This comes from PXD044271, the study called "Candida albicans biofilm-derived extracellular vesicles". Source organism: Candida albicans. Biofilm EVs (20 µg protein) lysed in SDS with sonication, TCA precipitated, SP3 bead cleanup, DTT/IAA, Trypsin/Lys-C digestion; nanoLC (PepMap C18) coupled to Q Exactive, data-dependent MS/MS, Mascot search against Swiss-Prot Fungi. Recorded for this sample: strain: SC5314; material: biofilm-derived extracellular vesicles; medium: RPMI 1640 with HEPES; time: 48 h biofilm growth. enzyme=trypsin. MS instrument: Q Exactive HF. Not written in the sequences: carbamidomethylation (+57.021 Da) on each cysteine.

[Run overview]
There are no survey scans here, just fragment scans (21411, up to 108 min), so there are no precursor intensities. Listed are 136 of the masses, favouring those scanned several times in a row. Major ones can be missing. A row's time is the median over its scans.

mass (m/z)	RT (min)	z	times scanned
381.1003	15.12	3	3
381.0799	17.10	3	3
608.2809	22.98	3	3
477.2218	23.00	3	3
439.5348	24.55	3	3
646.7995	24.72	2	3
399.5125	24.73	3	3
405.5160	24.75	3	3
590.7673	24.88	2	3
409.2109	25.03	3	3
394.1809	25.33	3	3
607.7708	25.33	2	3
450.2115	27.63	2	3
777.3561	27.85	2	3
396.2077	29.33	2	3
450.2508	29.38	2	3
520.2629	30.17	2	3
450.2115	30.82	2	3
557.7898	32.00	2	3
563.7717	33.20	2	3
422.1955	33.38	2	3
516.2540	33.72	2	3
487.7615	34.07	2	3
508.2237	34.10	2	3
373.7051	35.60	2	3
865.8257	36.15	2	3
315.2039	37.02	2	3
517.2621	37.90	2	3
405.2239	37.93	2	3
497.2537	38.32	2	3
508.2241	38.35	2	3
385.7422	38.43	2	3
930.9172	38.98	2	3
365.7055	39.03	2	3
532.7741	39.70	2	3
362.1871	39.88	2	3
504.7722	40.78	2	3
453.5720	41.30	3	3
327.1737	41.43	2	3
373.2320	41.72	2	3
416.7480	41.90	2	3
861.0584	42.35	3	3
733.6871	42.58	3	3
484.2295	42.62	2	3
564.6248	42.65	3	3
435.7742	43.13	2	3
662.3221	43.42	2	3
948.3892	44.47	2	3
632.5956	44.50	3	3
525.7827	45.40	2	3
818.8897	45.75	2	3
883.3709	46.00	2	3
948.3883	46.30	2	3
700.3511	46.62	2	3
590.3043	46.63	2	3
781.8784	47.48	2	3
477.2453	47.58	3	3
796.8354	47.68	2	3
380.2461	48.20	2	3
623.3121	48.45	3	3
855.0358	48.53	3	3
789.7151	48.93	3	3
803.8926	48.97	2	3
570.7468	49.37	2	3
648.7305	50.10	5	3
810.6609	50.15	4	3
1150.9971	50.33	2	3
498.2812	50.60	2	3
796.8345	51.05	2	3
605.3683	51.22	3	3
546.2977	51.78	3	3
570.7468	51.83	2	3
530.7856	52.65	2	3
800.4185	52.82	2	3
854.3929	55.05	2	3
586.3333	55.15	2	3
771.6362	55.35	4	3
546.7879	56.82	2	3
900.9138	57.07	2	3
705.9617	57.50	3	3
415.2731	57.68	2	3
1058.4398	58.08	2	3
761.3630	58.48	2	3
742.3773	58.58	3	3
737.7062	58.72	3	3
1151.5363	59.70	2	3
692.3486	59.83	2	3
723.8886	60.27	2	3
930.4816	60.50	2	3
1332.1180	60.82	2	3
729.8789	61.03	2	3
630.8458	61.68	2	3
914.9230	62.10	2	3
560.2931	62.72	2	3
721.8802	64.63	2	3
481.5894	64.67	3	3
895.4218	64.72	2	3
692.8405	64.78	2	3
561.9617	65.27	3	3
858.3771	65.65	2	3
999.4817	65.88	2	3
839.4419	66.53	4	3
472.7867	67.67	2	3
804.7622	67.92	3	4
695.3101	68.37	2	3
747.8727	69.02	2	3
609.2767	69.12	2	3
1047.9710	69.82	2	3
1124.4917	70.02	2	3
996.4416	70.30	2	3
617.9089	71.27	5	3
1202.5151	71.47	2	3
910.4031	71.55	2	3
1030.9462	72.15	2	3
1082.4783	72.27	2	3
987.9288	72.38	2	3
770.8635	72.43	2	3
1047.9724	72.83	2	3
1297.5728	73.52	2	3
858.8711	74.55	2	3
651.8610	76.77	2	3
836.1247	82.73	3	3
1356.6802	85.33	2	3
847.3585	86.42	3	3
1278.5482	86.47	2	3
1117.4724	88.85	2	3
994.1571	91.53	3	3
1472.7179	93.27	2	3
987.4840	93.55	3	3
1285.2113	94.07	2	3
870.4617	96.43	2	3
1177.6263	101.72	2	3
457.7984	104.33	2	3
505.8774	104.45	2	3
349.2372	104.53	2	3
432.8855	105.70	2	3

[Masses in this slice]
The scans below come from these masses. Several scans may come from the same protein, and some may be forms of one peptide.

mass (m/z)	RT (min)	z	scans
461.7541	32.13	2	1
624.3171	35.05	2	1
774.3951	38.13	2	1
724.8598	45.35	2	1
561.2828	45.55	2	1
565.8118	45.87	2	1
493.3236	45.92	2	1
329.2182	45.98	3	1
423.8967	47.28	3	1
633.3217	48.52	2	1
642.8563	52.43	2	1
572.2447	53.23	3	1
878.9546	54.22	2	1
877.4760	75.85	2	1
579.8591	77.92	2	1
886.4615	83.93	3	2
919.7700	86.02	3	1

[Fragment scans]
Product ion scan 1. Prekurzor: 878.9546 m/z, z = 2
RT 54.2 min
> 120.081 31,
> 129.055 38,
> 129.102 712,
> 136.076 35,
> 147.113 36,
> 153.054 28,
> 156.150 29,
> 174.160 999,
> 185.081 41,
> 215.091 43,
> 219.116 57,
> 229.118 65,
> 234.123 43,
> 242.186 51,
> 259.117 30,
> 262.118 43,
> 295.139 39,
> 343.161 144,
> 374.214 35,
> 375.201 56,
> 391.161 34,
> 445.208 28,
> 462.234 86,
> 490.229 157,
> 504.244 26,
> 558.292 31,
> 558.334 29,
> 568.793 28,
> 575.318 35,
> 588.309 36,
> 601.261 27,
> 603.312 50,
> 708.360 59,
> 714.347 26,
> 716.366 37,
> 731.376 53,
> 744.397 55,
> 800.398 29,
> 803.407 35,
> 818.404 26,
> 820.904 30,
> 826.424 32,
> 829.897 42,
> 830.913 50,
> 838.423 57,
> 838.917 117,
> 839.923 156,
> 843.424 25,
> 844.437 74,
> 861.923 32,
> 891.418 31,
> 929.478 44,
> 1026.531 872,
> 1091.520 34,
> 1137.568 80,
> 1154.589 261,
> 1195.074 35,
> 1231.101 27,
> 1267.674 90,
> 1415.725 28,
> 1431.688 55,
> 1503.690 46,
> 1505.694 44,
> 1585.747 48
Candidate sequences:
* VENFIQPGGAGEALQAR	0.99
Source protein: Carnitine O-acetyltransferase, mitochondrial (CAT2, Q5AMQ5)
Annotated peaks: 374.21 = y3, 558.33 = y5, 744.40 = y7, 929.48 = y10, 1026.53 = y11, 1154.59 = y12, 1267.67 = y13, 229.12 = b2, 343.16 = b3, 490.23 = b4, 603.31 = b5, 731.38 = b6, 1137.57 = y12-NH3, 568.79 = y12-H2O 2+, 820.90 = y16-NH3 2+, 714.35 = b6-NH3, 462.23 = a4, 575.32 = a5, 375.20 = internal-NFI, 391.16 = internal-ENF, 504.24 = internal-ENFI, 120.08 = imm. F

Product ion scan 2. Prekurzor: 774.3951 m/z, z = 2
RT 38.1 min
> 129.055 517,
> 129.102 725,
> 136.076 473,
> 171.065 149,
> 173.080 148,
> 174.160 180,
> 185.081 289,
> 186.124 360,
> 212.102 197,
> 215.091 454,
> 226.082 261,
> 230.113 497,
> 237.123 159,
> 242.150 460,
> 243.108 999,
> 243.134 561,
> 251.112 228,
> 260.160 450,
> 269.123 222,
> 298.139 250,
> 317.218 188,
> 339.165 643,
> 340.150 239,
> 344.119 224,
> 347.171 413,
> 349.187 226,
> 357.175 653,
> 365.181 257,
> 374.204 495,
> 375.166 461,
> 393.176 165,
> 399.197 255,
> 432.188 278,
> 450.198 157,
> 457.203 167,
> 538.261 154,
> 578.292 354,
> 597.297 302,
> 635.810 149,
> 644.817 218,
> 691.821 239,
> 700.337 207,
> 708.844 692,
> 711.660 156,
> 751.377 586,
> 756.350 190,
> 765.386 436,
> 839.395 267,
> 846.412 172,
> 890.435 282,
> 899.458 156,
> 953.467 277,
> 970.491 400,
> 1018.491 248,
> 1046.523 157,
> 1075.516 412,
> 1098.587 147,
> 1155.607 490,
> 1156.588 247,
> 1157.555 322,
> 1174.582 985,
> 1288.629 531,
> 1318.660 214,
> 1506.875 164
Candidate sequences:
* GATYGKPTNQGVNQL	0.99
Source protein: Large ribosomal subunit protein eL15 (RPL15A, Q5A6R1)
Annotated peaks: 260.16 = y2, 374.20 = y3, 970.49 = y9, 1098.59 = y10, 1155.61 = y11, 230.11 = b3, 393.18 = b4, 450.20 = b5, 578.29 = b6, 890.44 = b9, 1018.49 = b10, 1075.52 = b11, 538.26 = b11 2+, 1174.58 = b12, 1288.63 = b13, 644.82 = b13 2+, 708.84 = b14 2+, 242.15 = y2-H2O, 243.13 = y2-NH3, 357.18 = y3-NH3, 953.47 = y9-NH3, 212.10 = b3-H2O, 375.17 = b4-H2O, 432.19 = b5-H2O, 1157.56 = b12-NH3, 635.81 = b13-H2O 2+, 700.34 = b14-NH3 2+, 365.18 = a4, 765.39 = precursor-H2O 2+, 186.12 = internal-GK, 243.11 = internal-NQ, 349.19 = internal-YGK, 399.20 = internal-NQGV, 597.30 = internal-PTNQGV, 136.08 = imm. Y

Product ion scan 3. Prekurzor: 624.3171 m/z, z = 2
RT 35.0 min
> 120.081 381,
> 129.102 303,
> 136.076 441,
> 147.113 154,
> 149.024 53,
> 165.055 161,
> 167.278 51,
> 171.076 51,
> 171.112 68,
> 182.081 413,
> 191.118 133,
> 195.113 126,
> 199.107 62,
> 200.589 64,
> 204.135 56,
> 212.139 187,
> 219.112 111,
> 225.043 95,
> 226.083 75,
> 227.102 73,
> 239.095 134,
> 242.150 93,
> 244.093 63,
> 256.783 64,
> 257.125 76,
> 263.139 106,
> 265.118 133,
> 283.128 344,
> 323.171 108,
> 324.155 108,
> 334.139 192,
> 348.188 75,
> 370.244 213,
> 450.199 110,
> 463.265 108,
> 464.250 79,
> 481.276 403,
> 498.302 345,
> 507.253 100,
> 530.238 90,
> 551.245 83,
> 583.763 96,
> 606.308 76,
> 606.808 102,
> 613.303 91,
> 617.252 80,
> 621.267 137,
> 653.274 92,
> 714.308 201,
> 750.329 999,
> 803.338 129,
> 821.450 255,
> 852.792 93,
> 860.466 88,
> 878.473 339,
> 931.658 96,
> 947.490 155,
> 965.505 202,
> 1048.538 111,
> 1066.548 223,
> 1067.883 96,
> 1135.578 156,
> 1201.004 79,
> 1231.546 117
Candidate sequences:
* KLQQPPEGSTY	0.99
Source protein: E2 ubiquitin-conjugating protein (MMS2, A0A1D8PFF9)
Annotated peaks: 182.08 = y1, 283.13 = y2, 653.27 = y6, 750.33 = y7, 370.24 = b3, 498.30 = b4, 821.45 = b7, 878.47 = b8, 965.51 = b9, 1066.55 = b10, 265.12 = y2-H2O, 481.28 = b4-NH3, 860.47 = b8-H2O, 947.49 = b9-H2O, 1048.54 = b10-H2O, 195.11 = internal-PP, 199.11 = internal-PE-CO, 227.10 = internal-PE, 242.15 = internal-LQ, 257.13 = internal-QQ, 323.17 = internal-QPP, 324.16 = internal-PPE, 136.08 = imm. Y

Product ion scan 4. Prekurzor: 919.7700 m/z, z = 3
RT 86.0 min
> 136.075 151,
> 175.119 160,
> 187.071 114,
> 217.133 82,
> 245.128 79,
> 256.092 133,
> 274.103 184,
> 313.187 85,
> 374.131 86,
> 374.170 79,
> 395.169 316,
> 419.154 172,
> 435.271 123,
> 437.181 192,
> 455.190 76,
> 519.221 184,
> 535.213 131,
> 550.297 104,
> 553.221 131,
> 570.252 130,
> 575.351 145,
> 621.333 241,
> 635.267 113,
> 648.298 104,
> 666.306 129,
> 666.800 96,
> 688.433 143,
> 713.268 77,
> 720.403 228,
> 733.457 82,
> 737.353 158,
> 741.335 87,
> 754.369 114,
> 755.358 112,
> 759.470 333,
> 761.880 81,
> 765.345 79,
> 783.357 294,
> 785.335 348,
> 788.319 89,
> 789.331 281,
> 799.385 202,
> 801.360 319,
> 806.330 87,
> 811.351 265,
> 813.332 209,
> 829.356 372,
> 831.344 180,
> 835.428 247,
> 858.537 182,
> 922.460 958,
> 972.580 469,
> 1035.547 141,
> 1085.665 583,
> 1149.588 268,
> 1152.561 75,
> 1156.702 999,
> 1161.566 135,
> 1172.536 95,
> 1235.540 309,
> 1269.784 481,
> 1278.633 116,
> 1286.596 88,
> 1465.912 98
Candidate sequences: no reliable match

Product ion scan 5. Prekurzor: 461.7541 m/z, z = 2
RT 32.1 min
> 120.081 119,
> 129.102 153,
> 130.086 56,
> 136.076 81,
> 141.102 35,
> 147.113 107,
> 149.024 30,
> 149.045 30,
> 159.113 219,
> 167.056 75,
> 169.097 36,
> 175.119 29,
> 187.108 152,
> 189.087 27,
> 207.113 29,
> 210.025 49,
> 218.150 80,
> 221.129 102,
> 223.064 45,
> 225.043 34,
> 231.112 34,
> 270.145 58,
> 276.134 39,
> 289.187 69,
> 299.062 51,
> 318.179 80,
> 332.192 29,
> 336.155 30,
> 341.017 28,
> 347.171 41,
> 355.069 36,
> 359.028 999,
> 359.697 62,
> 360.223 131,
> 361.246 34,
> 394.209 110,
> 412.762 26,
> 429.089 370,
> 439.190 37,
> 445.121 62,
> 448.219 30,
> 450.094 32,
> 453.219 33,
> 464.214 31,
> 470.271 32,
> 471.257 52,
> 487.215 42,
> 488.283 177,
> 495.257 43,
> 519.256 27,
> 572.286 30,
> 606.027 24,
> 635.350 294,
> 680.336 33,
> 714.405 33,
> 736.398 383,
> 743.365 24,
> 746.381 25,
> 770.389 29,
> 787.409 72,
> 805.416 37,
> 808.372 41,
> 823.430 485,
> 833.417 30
Candidate sequences:
* VSTFQAAAK	0.99
Source protein: Carnitine O-acetyltransferase, mitochondrial (CAT2, Q5AMQ5)
Annotated peaks: 147.11 = y1, 218.15 = y2, 289.19 = y3, 360.22 = y4, 488.28 = y5, 635.35 = y6, 318.18 = y6 2+, 736.40 = y7, 823.43 = y8, 187.11 = b2, 129.10 = y1-H2O, 130.09 = y1-NH3, 471.26 = y5-NH3, 359.70 = y7-H2O 2+, 805.42 = y8-H2O, 169.10 = b2-H2O, 270.15 = b3-H2O, 159.11 = a2, 189.09 = internal-ST, 276.13 = internal-FQ, 336.16 = internal-STF, 347.17 = internal-FQA, 448.22 = internal-TFQA, 464.21 = internal-STFQ, 120.08 = imm. F

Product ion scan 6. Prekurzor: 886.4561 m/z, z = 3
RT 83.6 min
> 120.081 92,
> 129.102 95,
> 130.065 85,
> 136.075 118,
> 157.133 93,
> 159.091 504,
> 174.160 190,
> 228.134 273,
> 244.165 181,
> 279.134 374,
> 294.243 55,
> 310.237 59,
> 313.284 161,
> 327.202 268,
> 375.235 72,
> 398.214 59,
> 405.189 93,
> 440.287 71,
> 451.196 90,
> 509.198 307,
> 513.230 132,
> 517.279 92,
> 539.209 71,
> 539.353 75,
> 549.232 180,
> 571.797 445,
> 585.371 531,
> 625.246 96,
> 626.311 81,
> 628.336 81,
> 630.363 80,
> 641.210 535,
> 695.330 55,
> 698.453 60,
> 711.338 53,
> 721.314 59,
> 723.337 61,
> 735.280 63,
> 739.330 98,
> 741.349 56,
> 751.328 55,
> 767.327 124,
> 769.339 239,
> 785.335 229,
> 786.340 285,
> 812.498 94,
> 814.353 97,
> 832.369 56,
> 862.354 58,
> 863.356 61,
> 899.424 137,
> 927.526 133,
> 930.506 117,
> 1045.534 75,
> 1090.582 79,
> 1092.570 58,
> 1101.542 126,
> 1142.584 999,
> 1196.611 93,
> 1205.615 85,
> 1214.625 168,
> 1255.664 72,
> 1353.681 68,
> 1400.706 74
Candidate sequences: unidentified
A peptide near this m/z would explain some peaks: LNVIVDTGSSDLWIPDSNVICIPK, 3+, precursor 885.79. Ions: 228.13 = b2, 244.17 = y2, 327.20 = b3, 440.29 = b4, 517.28 = y4, 539.35 = b5, 630.36 = y5, 930.51 = y8, 1045.53 = y9, 1101.54 = b11, 1142.58 = y10, 1214.63 = b12, 1255.66 = y11, 1400.71 = b13

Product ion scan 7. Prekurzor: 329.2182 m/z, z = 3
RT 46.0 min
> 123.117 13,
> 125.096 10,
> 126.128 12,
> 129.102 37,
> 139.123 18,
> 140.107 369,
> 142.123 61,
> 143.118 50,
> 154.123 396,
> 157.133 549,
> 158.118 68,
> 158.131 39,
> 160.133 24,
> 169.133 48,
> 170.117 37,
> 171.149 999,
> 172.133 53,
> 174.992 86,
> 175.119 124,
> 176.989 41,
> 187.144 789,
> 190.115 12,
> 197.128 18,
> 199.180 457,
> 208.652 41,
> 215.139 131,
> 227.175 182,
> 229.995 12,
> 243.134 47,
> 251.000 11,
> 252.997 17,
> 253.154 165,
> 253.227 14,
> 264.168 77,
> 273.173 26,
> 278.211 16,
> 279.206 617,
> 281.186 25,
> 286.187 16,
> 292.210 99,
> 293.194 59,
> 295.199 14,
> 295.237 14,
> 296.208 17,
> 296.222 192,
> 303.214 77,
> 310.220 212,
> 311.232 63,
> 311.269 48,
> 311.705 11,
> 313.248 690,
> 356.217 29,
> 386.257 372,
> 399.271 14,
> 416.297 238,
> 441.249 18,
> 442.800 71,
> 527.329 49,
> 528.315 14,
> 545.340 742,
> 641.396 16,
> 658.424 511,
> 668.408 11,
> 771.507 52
Candidate sequences:
* TILLELRK	0.99
Source protein: E2 ubiquitin-conjugating protein (MMS2, A0A1D8PFF9)
Annotated peaks: 303.21 = y2, 416.30 = y3, 208.65 = y3 2+, 545.34 = y4, 273.17 = y4 2+, 658.42 = y5, 771.51 = y6, 386.26 = y6 2+, 442.80 = y7 2+, 215.14 = b2, 129.10 = y1-H2O, 286.19 = y2-NH3, 399.27 = y3-NH3, 527.33 = y4-H2O, 528.32 = y4-NH3, 264.17 = y4-H2O 2+, 641.40 = y5-NH3, 197.13 = b2-H2O, 187.14 = a2, 356.22 = internal-LLE

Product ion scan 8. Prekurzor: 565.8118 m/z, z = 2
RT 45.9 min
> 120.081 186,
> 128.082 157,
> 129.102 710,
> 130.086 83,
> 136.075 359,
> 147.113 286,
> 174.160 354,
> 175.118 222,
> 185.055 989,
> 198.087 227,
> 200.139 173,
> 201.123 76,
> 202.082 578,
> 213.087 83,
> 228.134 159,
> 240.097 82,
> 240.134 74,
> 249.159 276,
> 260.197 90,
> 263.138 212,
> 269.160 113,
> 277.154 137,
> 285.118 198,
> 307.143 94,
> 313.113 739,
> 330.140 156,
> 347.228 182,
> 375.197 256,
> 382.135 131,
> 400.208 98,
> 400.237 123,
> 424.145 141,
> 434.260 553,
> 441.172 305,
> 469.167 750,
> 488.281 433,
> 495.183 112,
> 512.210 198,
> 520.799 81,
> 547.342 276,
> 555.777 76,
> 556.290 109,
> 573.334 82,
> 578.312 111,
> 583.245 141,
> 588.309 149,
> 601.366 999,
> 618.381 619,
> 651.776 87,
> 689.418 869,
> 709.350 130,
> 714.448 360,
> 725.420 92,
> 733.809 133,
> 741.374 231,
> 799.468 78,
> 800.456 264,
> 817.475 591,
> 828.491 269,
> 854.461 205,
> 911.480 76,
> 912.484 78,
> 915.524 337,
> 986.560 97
Candidate sequences:
* GSASNILLAER	0.99
Source protein: Nicotinate-nucleotide pyrophosphorylase [carboxylating] (CAALFM_C107840WA, A0A1D8PE45)
Annotated peaks: 175.12 = y1, 375.20 = y3, 488.28 = y4, 601.37 = y5, 714.45 = y6, 828.49 = y7, 915.52 = y8, 986.56 = y9, 198.09 = b3-H2O, 285.12 = b4-H2O

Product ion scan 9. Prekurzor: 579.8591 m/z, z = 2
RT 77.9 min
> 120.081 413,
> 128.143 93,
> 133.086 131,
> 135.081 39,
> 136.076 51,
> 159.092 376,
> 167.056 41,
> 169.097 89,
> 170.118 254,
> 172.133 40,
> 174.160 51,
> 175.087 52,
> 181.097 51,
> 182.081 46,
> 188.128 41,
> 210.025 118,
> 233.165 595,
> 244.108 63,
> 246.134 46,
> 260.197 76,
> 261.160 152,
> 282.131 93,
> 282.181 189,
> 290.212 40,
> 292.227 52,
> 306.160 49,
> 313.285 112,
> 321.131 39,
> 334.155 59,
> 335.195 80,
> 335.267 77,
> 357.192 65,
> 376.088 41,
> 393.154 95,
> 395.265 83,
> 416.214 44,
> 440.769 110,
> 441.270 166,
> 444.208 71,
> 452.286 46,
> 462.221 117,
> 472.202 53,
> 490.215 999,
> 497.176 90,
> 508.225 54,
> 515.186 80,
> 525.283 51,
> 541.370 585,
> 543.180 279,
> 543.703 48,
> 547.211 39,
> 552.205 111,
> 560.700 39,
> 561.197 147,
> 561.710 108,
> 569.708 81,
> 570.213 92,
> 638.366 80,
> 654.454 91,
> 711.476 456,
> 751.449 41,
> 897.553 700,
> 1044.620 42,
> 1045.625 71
Candidate sequences: no reliable match

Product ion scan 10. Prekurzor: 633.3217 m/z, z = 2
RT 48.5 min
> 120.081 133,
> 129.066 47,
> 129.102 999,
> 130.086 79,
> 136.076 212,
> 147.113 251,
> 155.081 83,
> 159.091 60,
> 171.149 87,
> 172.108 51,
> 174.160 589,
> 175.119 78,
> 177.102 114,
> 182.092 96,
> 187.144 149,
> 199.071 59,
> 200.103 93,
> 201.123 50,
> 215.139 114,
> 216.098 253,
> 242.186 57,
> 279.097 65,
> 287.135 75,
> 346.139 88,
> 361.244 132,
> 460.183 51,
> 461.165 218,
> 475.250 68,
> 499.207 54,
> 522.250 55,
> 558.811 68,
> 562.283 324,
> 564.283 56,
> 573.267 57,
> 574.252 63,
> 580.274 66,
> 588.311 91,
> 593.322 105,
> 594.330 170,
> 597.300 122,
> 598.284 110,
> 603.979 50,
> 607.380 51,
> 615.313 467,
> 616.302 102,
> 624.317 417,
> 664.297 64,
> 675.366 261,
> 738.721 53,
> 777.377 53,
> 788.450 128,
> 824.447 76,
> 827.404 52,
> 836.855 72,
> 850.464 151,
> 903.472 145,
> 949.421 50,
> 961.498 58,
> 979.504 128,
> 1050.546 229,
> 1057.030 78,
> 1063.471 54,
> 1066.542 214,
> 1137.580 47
Candidate sequences:
* QAYDLLSAQEK	0.99
Source protein: Coatomer subunit beta' (SEC27, A0A1D8PPV5)
Annotated peaks: 147.11 = y1, 475.25 = y4, 562.28 = y5, 675.37 = y6, 788.45 = y7, 903.47 = y8, 1066.54 = y9, 1137.58 = y10, 200.10 = b2, 129.10 = y1-H2O, 130.09 = y1-NH3, 182.09 = b2-H2O, 346.14 = b3-NH3, 460.18 = b4-H2O, 461.17 = b4-NH3, 573.27 = b5-H2O, 574.25 = b5-NH3, 172.11 = a2, 624.32 = precursor-H2O 2+, 287.14 = internal-SAQ, 136.08 = imm. Y

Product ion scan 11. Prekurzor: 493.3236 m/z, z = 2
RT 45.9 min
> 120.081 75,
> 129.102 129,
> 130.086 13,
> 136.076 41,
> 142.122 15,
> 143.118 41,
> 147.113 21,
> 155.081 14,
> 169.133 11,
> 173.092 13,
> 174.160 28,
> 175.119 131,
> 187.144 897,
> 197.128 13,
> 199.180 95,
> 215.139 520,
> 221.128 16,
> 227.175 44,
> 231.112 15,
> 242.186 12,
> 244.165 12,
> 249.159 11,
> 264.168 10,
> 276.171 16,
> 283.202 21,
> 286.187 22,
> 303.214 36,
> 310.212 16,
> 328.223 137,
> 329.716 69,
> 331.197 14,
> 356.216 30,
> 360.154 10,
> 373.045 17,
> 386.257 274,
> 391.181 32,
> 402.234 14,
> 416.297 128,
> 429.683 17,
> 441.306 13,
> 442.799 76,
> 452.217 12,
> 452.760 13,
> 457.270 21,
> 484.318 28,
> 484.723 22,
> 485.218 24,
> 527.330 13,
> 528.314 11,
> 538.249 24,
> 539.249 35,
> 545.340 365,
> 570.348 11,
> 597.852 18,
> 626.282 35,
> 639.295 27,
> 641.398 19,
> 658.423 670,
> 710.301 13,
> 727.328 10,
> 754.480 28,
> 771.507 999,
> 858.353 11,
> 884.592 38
Same neutral mass as scan 7, at another charge and at about the same time. The peaks in common include scan 7's b2, y2, y3, y4, y5, y6, y6 2+ and y7 2+.
Candidate sequences:
* TILLELRK	0.99
Source protein: E2 ubiquitin-conjugating protein (MMS2, A0A1D8PFF9)
Annotated peaks: 147.11 = y1, 303.21 = y2, 416.30 = y3, 545.34 = y4, 658.42 = y5, 329.72 = y5 2+, 771.51 = y6, 386.26 = y6 2+, 884.59 = y7, 442.80 = y7 2+, 215.14 = b2, 328.22 = b3, 441.31 = b4, 570.35 = b5, 129.10 = y1-H2O, 130.09 = y1-NH3, 286.19 = y2-NH3, 527.33 = y4-H2O, 528.31 = y4-NH3, 264.17 = y4-H2O 2+, 641.40 = y5-NH3, 754.48 = y6-NH3, 197.13 = b2-H2O, 310.21 = b3-H2O, 187.14 = a2, 484.32 = precursor-H2O 2+, 199.18 = internal-IL-CO, 227.18 = internal-IL, 356.22 = internal-LLE

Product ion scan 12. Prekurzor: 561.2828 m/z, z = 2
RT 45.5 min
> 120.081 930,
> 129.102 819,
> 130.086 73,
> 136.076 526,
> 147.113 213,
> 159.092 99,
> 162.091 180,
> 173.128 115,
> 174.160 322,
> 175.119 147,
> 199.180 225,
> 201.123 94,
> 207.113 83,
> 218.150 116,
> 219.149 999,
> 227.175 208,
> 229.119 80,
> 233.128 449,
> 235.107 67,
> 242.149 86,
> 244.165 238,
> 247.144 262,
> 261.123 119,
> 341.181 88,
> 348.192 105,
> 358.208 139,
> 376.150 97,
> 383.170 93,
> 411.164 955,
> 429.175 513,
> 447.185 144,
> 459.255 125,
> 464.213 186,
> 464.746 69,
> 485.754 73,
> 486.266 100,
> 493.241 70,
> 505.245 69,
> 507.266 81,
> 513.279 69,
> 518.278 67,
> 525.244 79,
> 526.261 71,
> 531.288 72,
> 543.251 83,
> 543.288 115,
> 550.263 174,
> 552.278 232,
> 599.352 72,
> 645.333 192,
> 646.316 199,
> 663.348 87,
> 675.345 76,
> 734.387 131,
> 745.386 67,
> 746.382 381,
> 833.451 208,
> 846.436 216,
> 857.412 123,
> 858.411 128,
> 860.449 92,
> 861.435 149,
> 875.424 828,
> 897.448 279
Candidate sequences:
* FVETWTNPK	0.99
Source protein: Carnitine O-acetyltransferase, mitochondrial (CAT2, Q5AMQ5)
Annotated peaks: 147.11 = y1, 244.17 = y2, 358.21 = y3, 459.26 = y4, 645.33 = y5, 746.38 = y6, 875.42 = y7, 247.14 = b2, 129.10 = y1-H2O, 130.09 = y1-NH3, 341.18 = y3-NH3, 857.41 = y7-H2O, 219.15 = a2, 348.19 = a3, 552.28 = precursor-H2O 2+, 120.08 = imm. F, 159.09 = imm. W, 858.41 = y7-H2O iso1

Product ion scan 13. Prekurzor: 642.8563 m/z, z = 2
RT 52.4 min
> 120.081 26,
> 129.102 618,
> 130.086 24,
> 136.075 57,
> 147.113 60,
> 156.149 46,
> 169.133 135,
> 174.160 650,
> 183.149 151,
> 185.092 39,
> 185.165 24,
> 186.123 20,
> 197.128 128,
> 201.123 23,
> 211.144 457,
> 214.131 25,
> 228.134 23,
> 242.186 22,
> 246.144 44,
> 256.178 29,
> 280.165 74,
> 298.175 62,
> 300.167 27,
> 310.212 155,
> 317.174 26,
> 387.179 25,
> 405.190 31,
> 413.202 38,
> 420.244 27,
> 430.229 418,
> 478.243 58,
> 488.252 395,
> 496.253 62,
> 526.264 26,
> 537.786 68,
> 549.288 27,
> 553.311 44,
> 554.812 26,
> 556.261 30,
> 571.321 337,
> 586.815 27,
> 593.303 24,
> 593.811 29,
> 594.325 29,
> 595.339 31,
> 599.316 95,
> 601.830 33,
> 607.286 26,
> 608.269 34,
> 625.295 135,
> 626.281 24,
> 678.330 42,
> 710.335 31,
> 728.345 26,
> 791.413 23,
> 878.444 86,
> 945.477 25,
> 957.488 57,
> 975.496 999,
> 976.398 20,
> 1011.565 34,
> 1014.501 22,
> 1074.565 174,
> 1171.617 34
Candidate sequences:
* LPVPSLEETATK	0.99
Source protein: Carnitine O-acetyltransferase, mitochondrial (CAT2, Q5AMQ5)
Annotated peaks: 147.11 = y1, 420.24 = y4, 549.29 = y5, 678.33 = y6, 791.41 = y7, 878.44 = y8, 975.50 = y9, 488.25 = y9 2+, 1074.57 = y10, 537.79 = y10 2+, 1171.62 = y11, 211.14 = b2, 310.21 = b3, 129.10 = y1-H2O, 130.09 = y1-NH3, 957.49 = y9-H2O, 183.15 = a2, 169.13 = internal-PV-CO, 185.09 = internal-PS, 197.13 = internal-PV, 201.12 = internal-SL, 280.17 = internal-PSL-H2O, 298.18 = internal-PSL, 556.26 = internal-PSLEE

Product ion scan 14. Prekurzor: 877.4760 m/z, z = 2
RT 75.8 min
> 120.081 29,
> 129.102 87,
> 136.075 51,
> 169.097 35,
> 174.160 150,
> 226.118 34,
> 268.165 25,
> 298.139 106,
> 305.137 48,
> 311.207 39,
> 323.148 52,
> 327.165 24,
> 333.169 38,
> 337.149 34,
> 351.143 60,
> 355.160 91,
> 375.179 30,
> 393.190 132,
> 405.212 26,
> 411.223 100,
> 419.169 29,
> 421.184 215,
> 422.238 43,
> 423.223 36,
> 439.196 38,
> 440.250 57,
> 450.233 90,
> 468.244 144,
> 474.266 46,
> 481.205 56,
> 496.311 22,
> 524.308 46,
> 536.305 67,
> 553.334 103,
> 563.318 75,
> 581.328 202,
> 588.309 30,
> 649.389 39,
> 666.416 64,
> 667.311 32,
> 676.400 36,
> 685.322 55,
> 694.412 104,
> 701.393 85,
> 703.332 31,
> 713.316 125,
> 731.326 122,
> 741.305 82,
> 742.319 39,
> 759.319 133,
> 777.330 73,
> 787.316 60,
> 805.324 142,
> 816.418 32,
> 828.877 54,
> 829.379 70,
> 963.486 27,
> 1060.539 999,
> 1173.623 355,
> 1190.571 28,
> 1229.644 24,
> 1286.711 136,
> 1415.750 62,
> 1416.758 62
Candidate sequences:
* IGPAEILPFDINPTTR	0.99
Source protein: Carnitine O-acetyltransferase, mitochondrial (CAT2, Q5AMQ5)
Annotated peaks: 474.27 = y4, 588.31 = y5, 701.39 = y6, 816.42 = y7, 963.49 = y8, 1060.54 = y9, 1173.62 = y10, 1286.71 = y11, 1415.75 = y12, 268.17 = b3, 468.24 = b5, 581.33 = b6, 694.41 = b7, 450.23 = b5-H2O, 563.32 = b6-H2O, 676.40 = b7-H2O, 440.25 = a5, 553.33 = a6, 666.42 = a7, 169.10 = internal-PA, 226.12 = internal-GPA, 298.14 = internal-PAE, 355.16 = internal-GPAE, 411.22 = internal-PAEI, 524.31 = internal-PAEIL, 120.08 = imm. F, 1416.76 = y12 iso1

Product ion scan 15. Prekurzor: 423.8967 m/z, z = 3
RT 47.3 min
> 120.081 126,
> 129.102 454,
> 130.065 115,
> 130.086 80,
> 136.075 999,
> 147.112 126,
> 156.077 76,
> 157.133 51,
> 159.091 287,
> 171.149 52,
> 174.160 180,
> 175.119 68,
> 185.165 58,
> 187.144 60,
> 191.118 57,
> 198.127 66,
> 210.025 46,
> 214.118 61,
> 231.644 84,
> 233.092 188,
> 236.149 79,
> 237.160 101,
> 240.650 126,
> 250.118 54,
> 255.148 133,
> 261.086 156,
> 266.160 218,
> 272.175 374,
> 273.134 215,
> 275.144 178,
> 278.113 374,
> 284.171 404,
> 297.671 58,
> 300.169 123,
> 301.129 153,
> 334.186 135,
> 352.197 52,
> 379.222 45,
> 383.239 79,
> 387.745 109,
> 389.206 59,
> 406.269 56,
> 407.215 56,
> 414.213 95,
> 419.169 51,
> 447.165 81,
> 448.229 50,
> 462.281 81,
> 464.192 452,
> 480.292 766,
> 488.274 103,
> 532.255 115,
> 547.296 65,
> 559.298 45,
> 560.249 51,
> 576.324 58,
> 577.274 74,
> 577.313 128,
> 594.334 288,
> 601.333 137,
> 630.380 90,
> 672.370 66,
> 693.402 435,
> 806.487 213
Candidate sequences:
* YNWIVNPVHK	0.99
Source protein: Large ribosomal subunit protein eL15 (RPL15A, Q5A6R1)
Annotated peaks: 147.11 = y1, 284.17 = y2, 383.24 = y3, 480.29 = y4, 240.65 = y4 2+, 594.33 = y5, 297.67 = y5 2+, 693.40 = y6, 806.49 = y7, 278.11 = b2, 464.19 = b3, 577.27 = b4, 129.10 = y1-H2O, 130.09 = y1-NH3, 266.16 = y2-H2O, 462.28 = y4-H2O, 577.31 = y5-NH3, 488.27 = y8-NH3 2+, 261.09 = b2-NH3, 447.17 = b3-NH3, 560.25 = b4-NH3, 250.12 = a2, 214.12 = internal-VN, 272.18 = internal-WI-CO, 273.13 = internal-NW-CO, 300.17 = internal-WI, 301.13 = internal-NW, 334.19 = internal-PVH, 414.21 = internal-NWI, 448.23 = internal-NPVH, 136.08 = imm. Y, 159.09 = imm. W

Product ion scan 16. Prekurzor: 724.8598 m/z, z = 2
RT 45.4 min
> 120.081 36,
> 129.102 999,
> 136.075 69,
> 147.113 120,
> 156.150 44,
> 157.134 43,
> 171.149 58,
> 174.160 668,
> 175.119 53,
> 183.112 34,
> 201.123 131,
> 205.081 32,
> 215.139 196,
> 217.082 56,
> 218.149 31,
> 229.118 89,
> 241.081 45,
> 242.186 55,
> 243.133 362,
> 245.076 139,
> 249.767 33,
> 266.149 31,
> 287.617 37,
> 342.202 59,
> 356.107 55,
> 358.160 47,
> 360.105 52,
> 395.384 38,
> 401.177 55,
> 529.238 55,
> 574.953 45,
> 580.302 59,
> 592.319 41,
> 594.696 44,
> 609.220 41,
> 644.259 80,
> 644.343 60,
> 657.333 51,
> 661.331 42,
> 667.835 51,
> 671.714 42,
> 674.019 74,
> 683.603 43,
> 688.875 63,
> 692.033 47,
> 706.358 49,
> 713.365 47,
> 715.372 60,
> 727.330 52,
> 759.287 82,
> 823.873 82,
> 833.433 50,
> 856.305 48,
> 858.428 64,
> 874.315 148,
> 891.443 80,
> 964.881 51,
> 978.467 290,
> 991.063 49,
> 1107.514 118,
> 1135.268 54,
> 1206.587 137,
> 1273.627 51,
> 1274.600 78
Candidate sequences: unidentified

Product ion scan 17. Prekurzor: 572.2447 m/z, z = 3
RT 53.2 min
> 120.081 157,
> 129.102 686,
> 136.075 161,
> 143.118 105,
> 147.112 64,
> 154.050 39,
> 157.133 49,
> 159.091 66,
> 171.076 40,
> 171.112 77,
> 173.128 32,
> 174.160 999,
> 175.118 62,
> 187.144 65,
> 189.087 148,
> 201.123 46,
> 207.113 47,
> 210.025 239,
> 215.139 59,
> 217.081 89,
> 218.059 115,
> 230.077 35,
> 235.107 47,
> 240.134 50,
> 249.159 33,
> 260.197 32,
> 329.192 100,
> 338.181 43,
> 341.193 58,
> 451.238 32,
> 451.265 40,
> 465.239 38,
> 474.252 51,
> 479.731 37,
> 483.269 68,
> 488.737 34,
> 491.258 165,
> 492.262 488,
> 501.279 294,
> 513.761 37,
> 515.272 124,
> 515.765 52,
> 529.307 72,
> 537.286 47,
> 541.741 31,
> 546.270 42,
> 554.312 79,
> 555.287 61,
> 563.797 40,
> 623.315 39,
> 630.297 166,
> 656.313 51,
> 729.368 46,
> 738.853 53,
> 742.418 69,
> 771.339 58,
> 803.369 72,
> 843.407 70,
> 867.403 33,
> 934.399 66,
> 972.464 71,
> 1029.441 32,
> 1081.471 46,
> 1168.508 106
Candidate sequences:
* SEGCISFYDWEHGK	0.99
Source protein: Coatomer subunit beta' (SEC27, A0A1D8PPV5)
Annotated peaks: 147.11 = y1, 341.19 = y3, 656.31 = y5, 771.34 = y6, 934.40 = y7, 1081.47 = y8, 1168.51 = y9, 217.08 = b2, 129.10 = y1-H2O, 189.09 = a2, 120.08 = imm. F, 136.08 = imm. Y, 159.09 = imm. W

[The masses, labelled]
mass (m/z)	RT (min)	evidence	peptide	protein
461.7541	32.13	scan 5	VSTFQAAAK	CAT2
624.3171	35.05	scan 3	KLQQPPEGSTY	MMS2
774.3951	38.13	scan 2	GATYGKPTNQGVNQL	RPL15A
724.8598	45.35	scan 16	not assigned	-
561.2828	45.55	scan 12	FVETWTNPK	CAT2
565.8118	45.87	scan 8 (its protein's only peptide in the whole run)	GSASNILLAER	Nicotinate-nucleotide pyrophosphorylase [carboxylating] (A0A1D8PE45) (rests on one peptide)
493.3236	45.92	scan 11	TILLELRK	MMS2
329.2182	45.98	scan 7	TILLELRK	MMS2
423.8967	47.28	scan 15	YNWIVNPVHK	RPL15A
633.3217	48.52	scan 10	QAYDLLSAQEK	SEC27
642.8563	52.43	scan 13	LPVPSLEETATK	CAT2
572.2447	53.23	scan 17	SEGCISFYDWEHGK	SEC27
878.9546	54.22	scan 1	VENFIQPGGAGEALQAR	CAT2
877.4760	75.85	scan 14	IGPAEILPFDINPTTR	CAT2
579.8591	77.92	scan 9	not assigned	-
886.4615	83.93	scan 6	not assigned	-
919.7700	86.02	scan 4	not assigned	-

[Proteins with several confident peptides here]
- Scans 1, 5, 12, 13 and 14: 5 peptides of Carnitine O-acetyltransferase, mitochondrial (CAT2, Q5AMQ5). These scans cover residues 49-60, 81-97, 379-394, 482-490 and 497-505 of its 632 residues.
- Scans 2 and 15: 2 peptides of Large ribosomal subunit protein eL15 (RPL15A, Q5A6R1). These scans cover residues 78-92 and 148-157 of its 204 residues.
- Scans 3, 7 and 11: 2 peptides of E2 ubiquitin-conjugating protein (MMS2, A0A1D8PFF9). These scans cover residues 111-118 and 127-137 of its 137 residues.
- Scans 10 and 17: 2 peptides of Coatomer subunit beta' (SEC27, A0A1D8PPV5). These scans cover residues 446-459 and 716-726 of its 939 residues.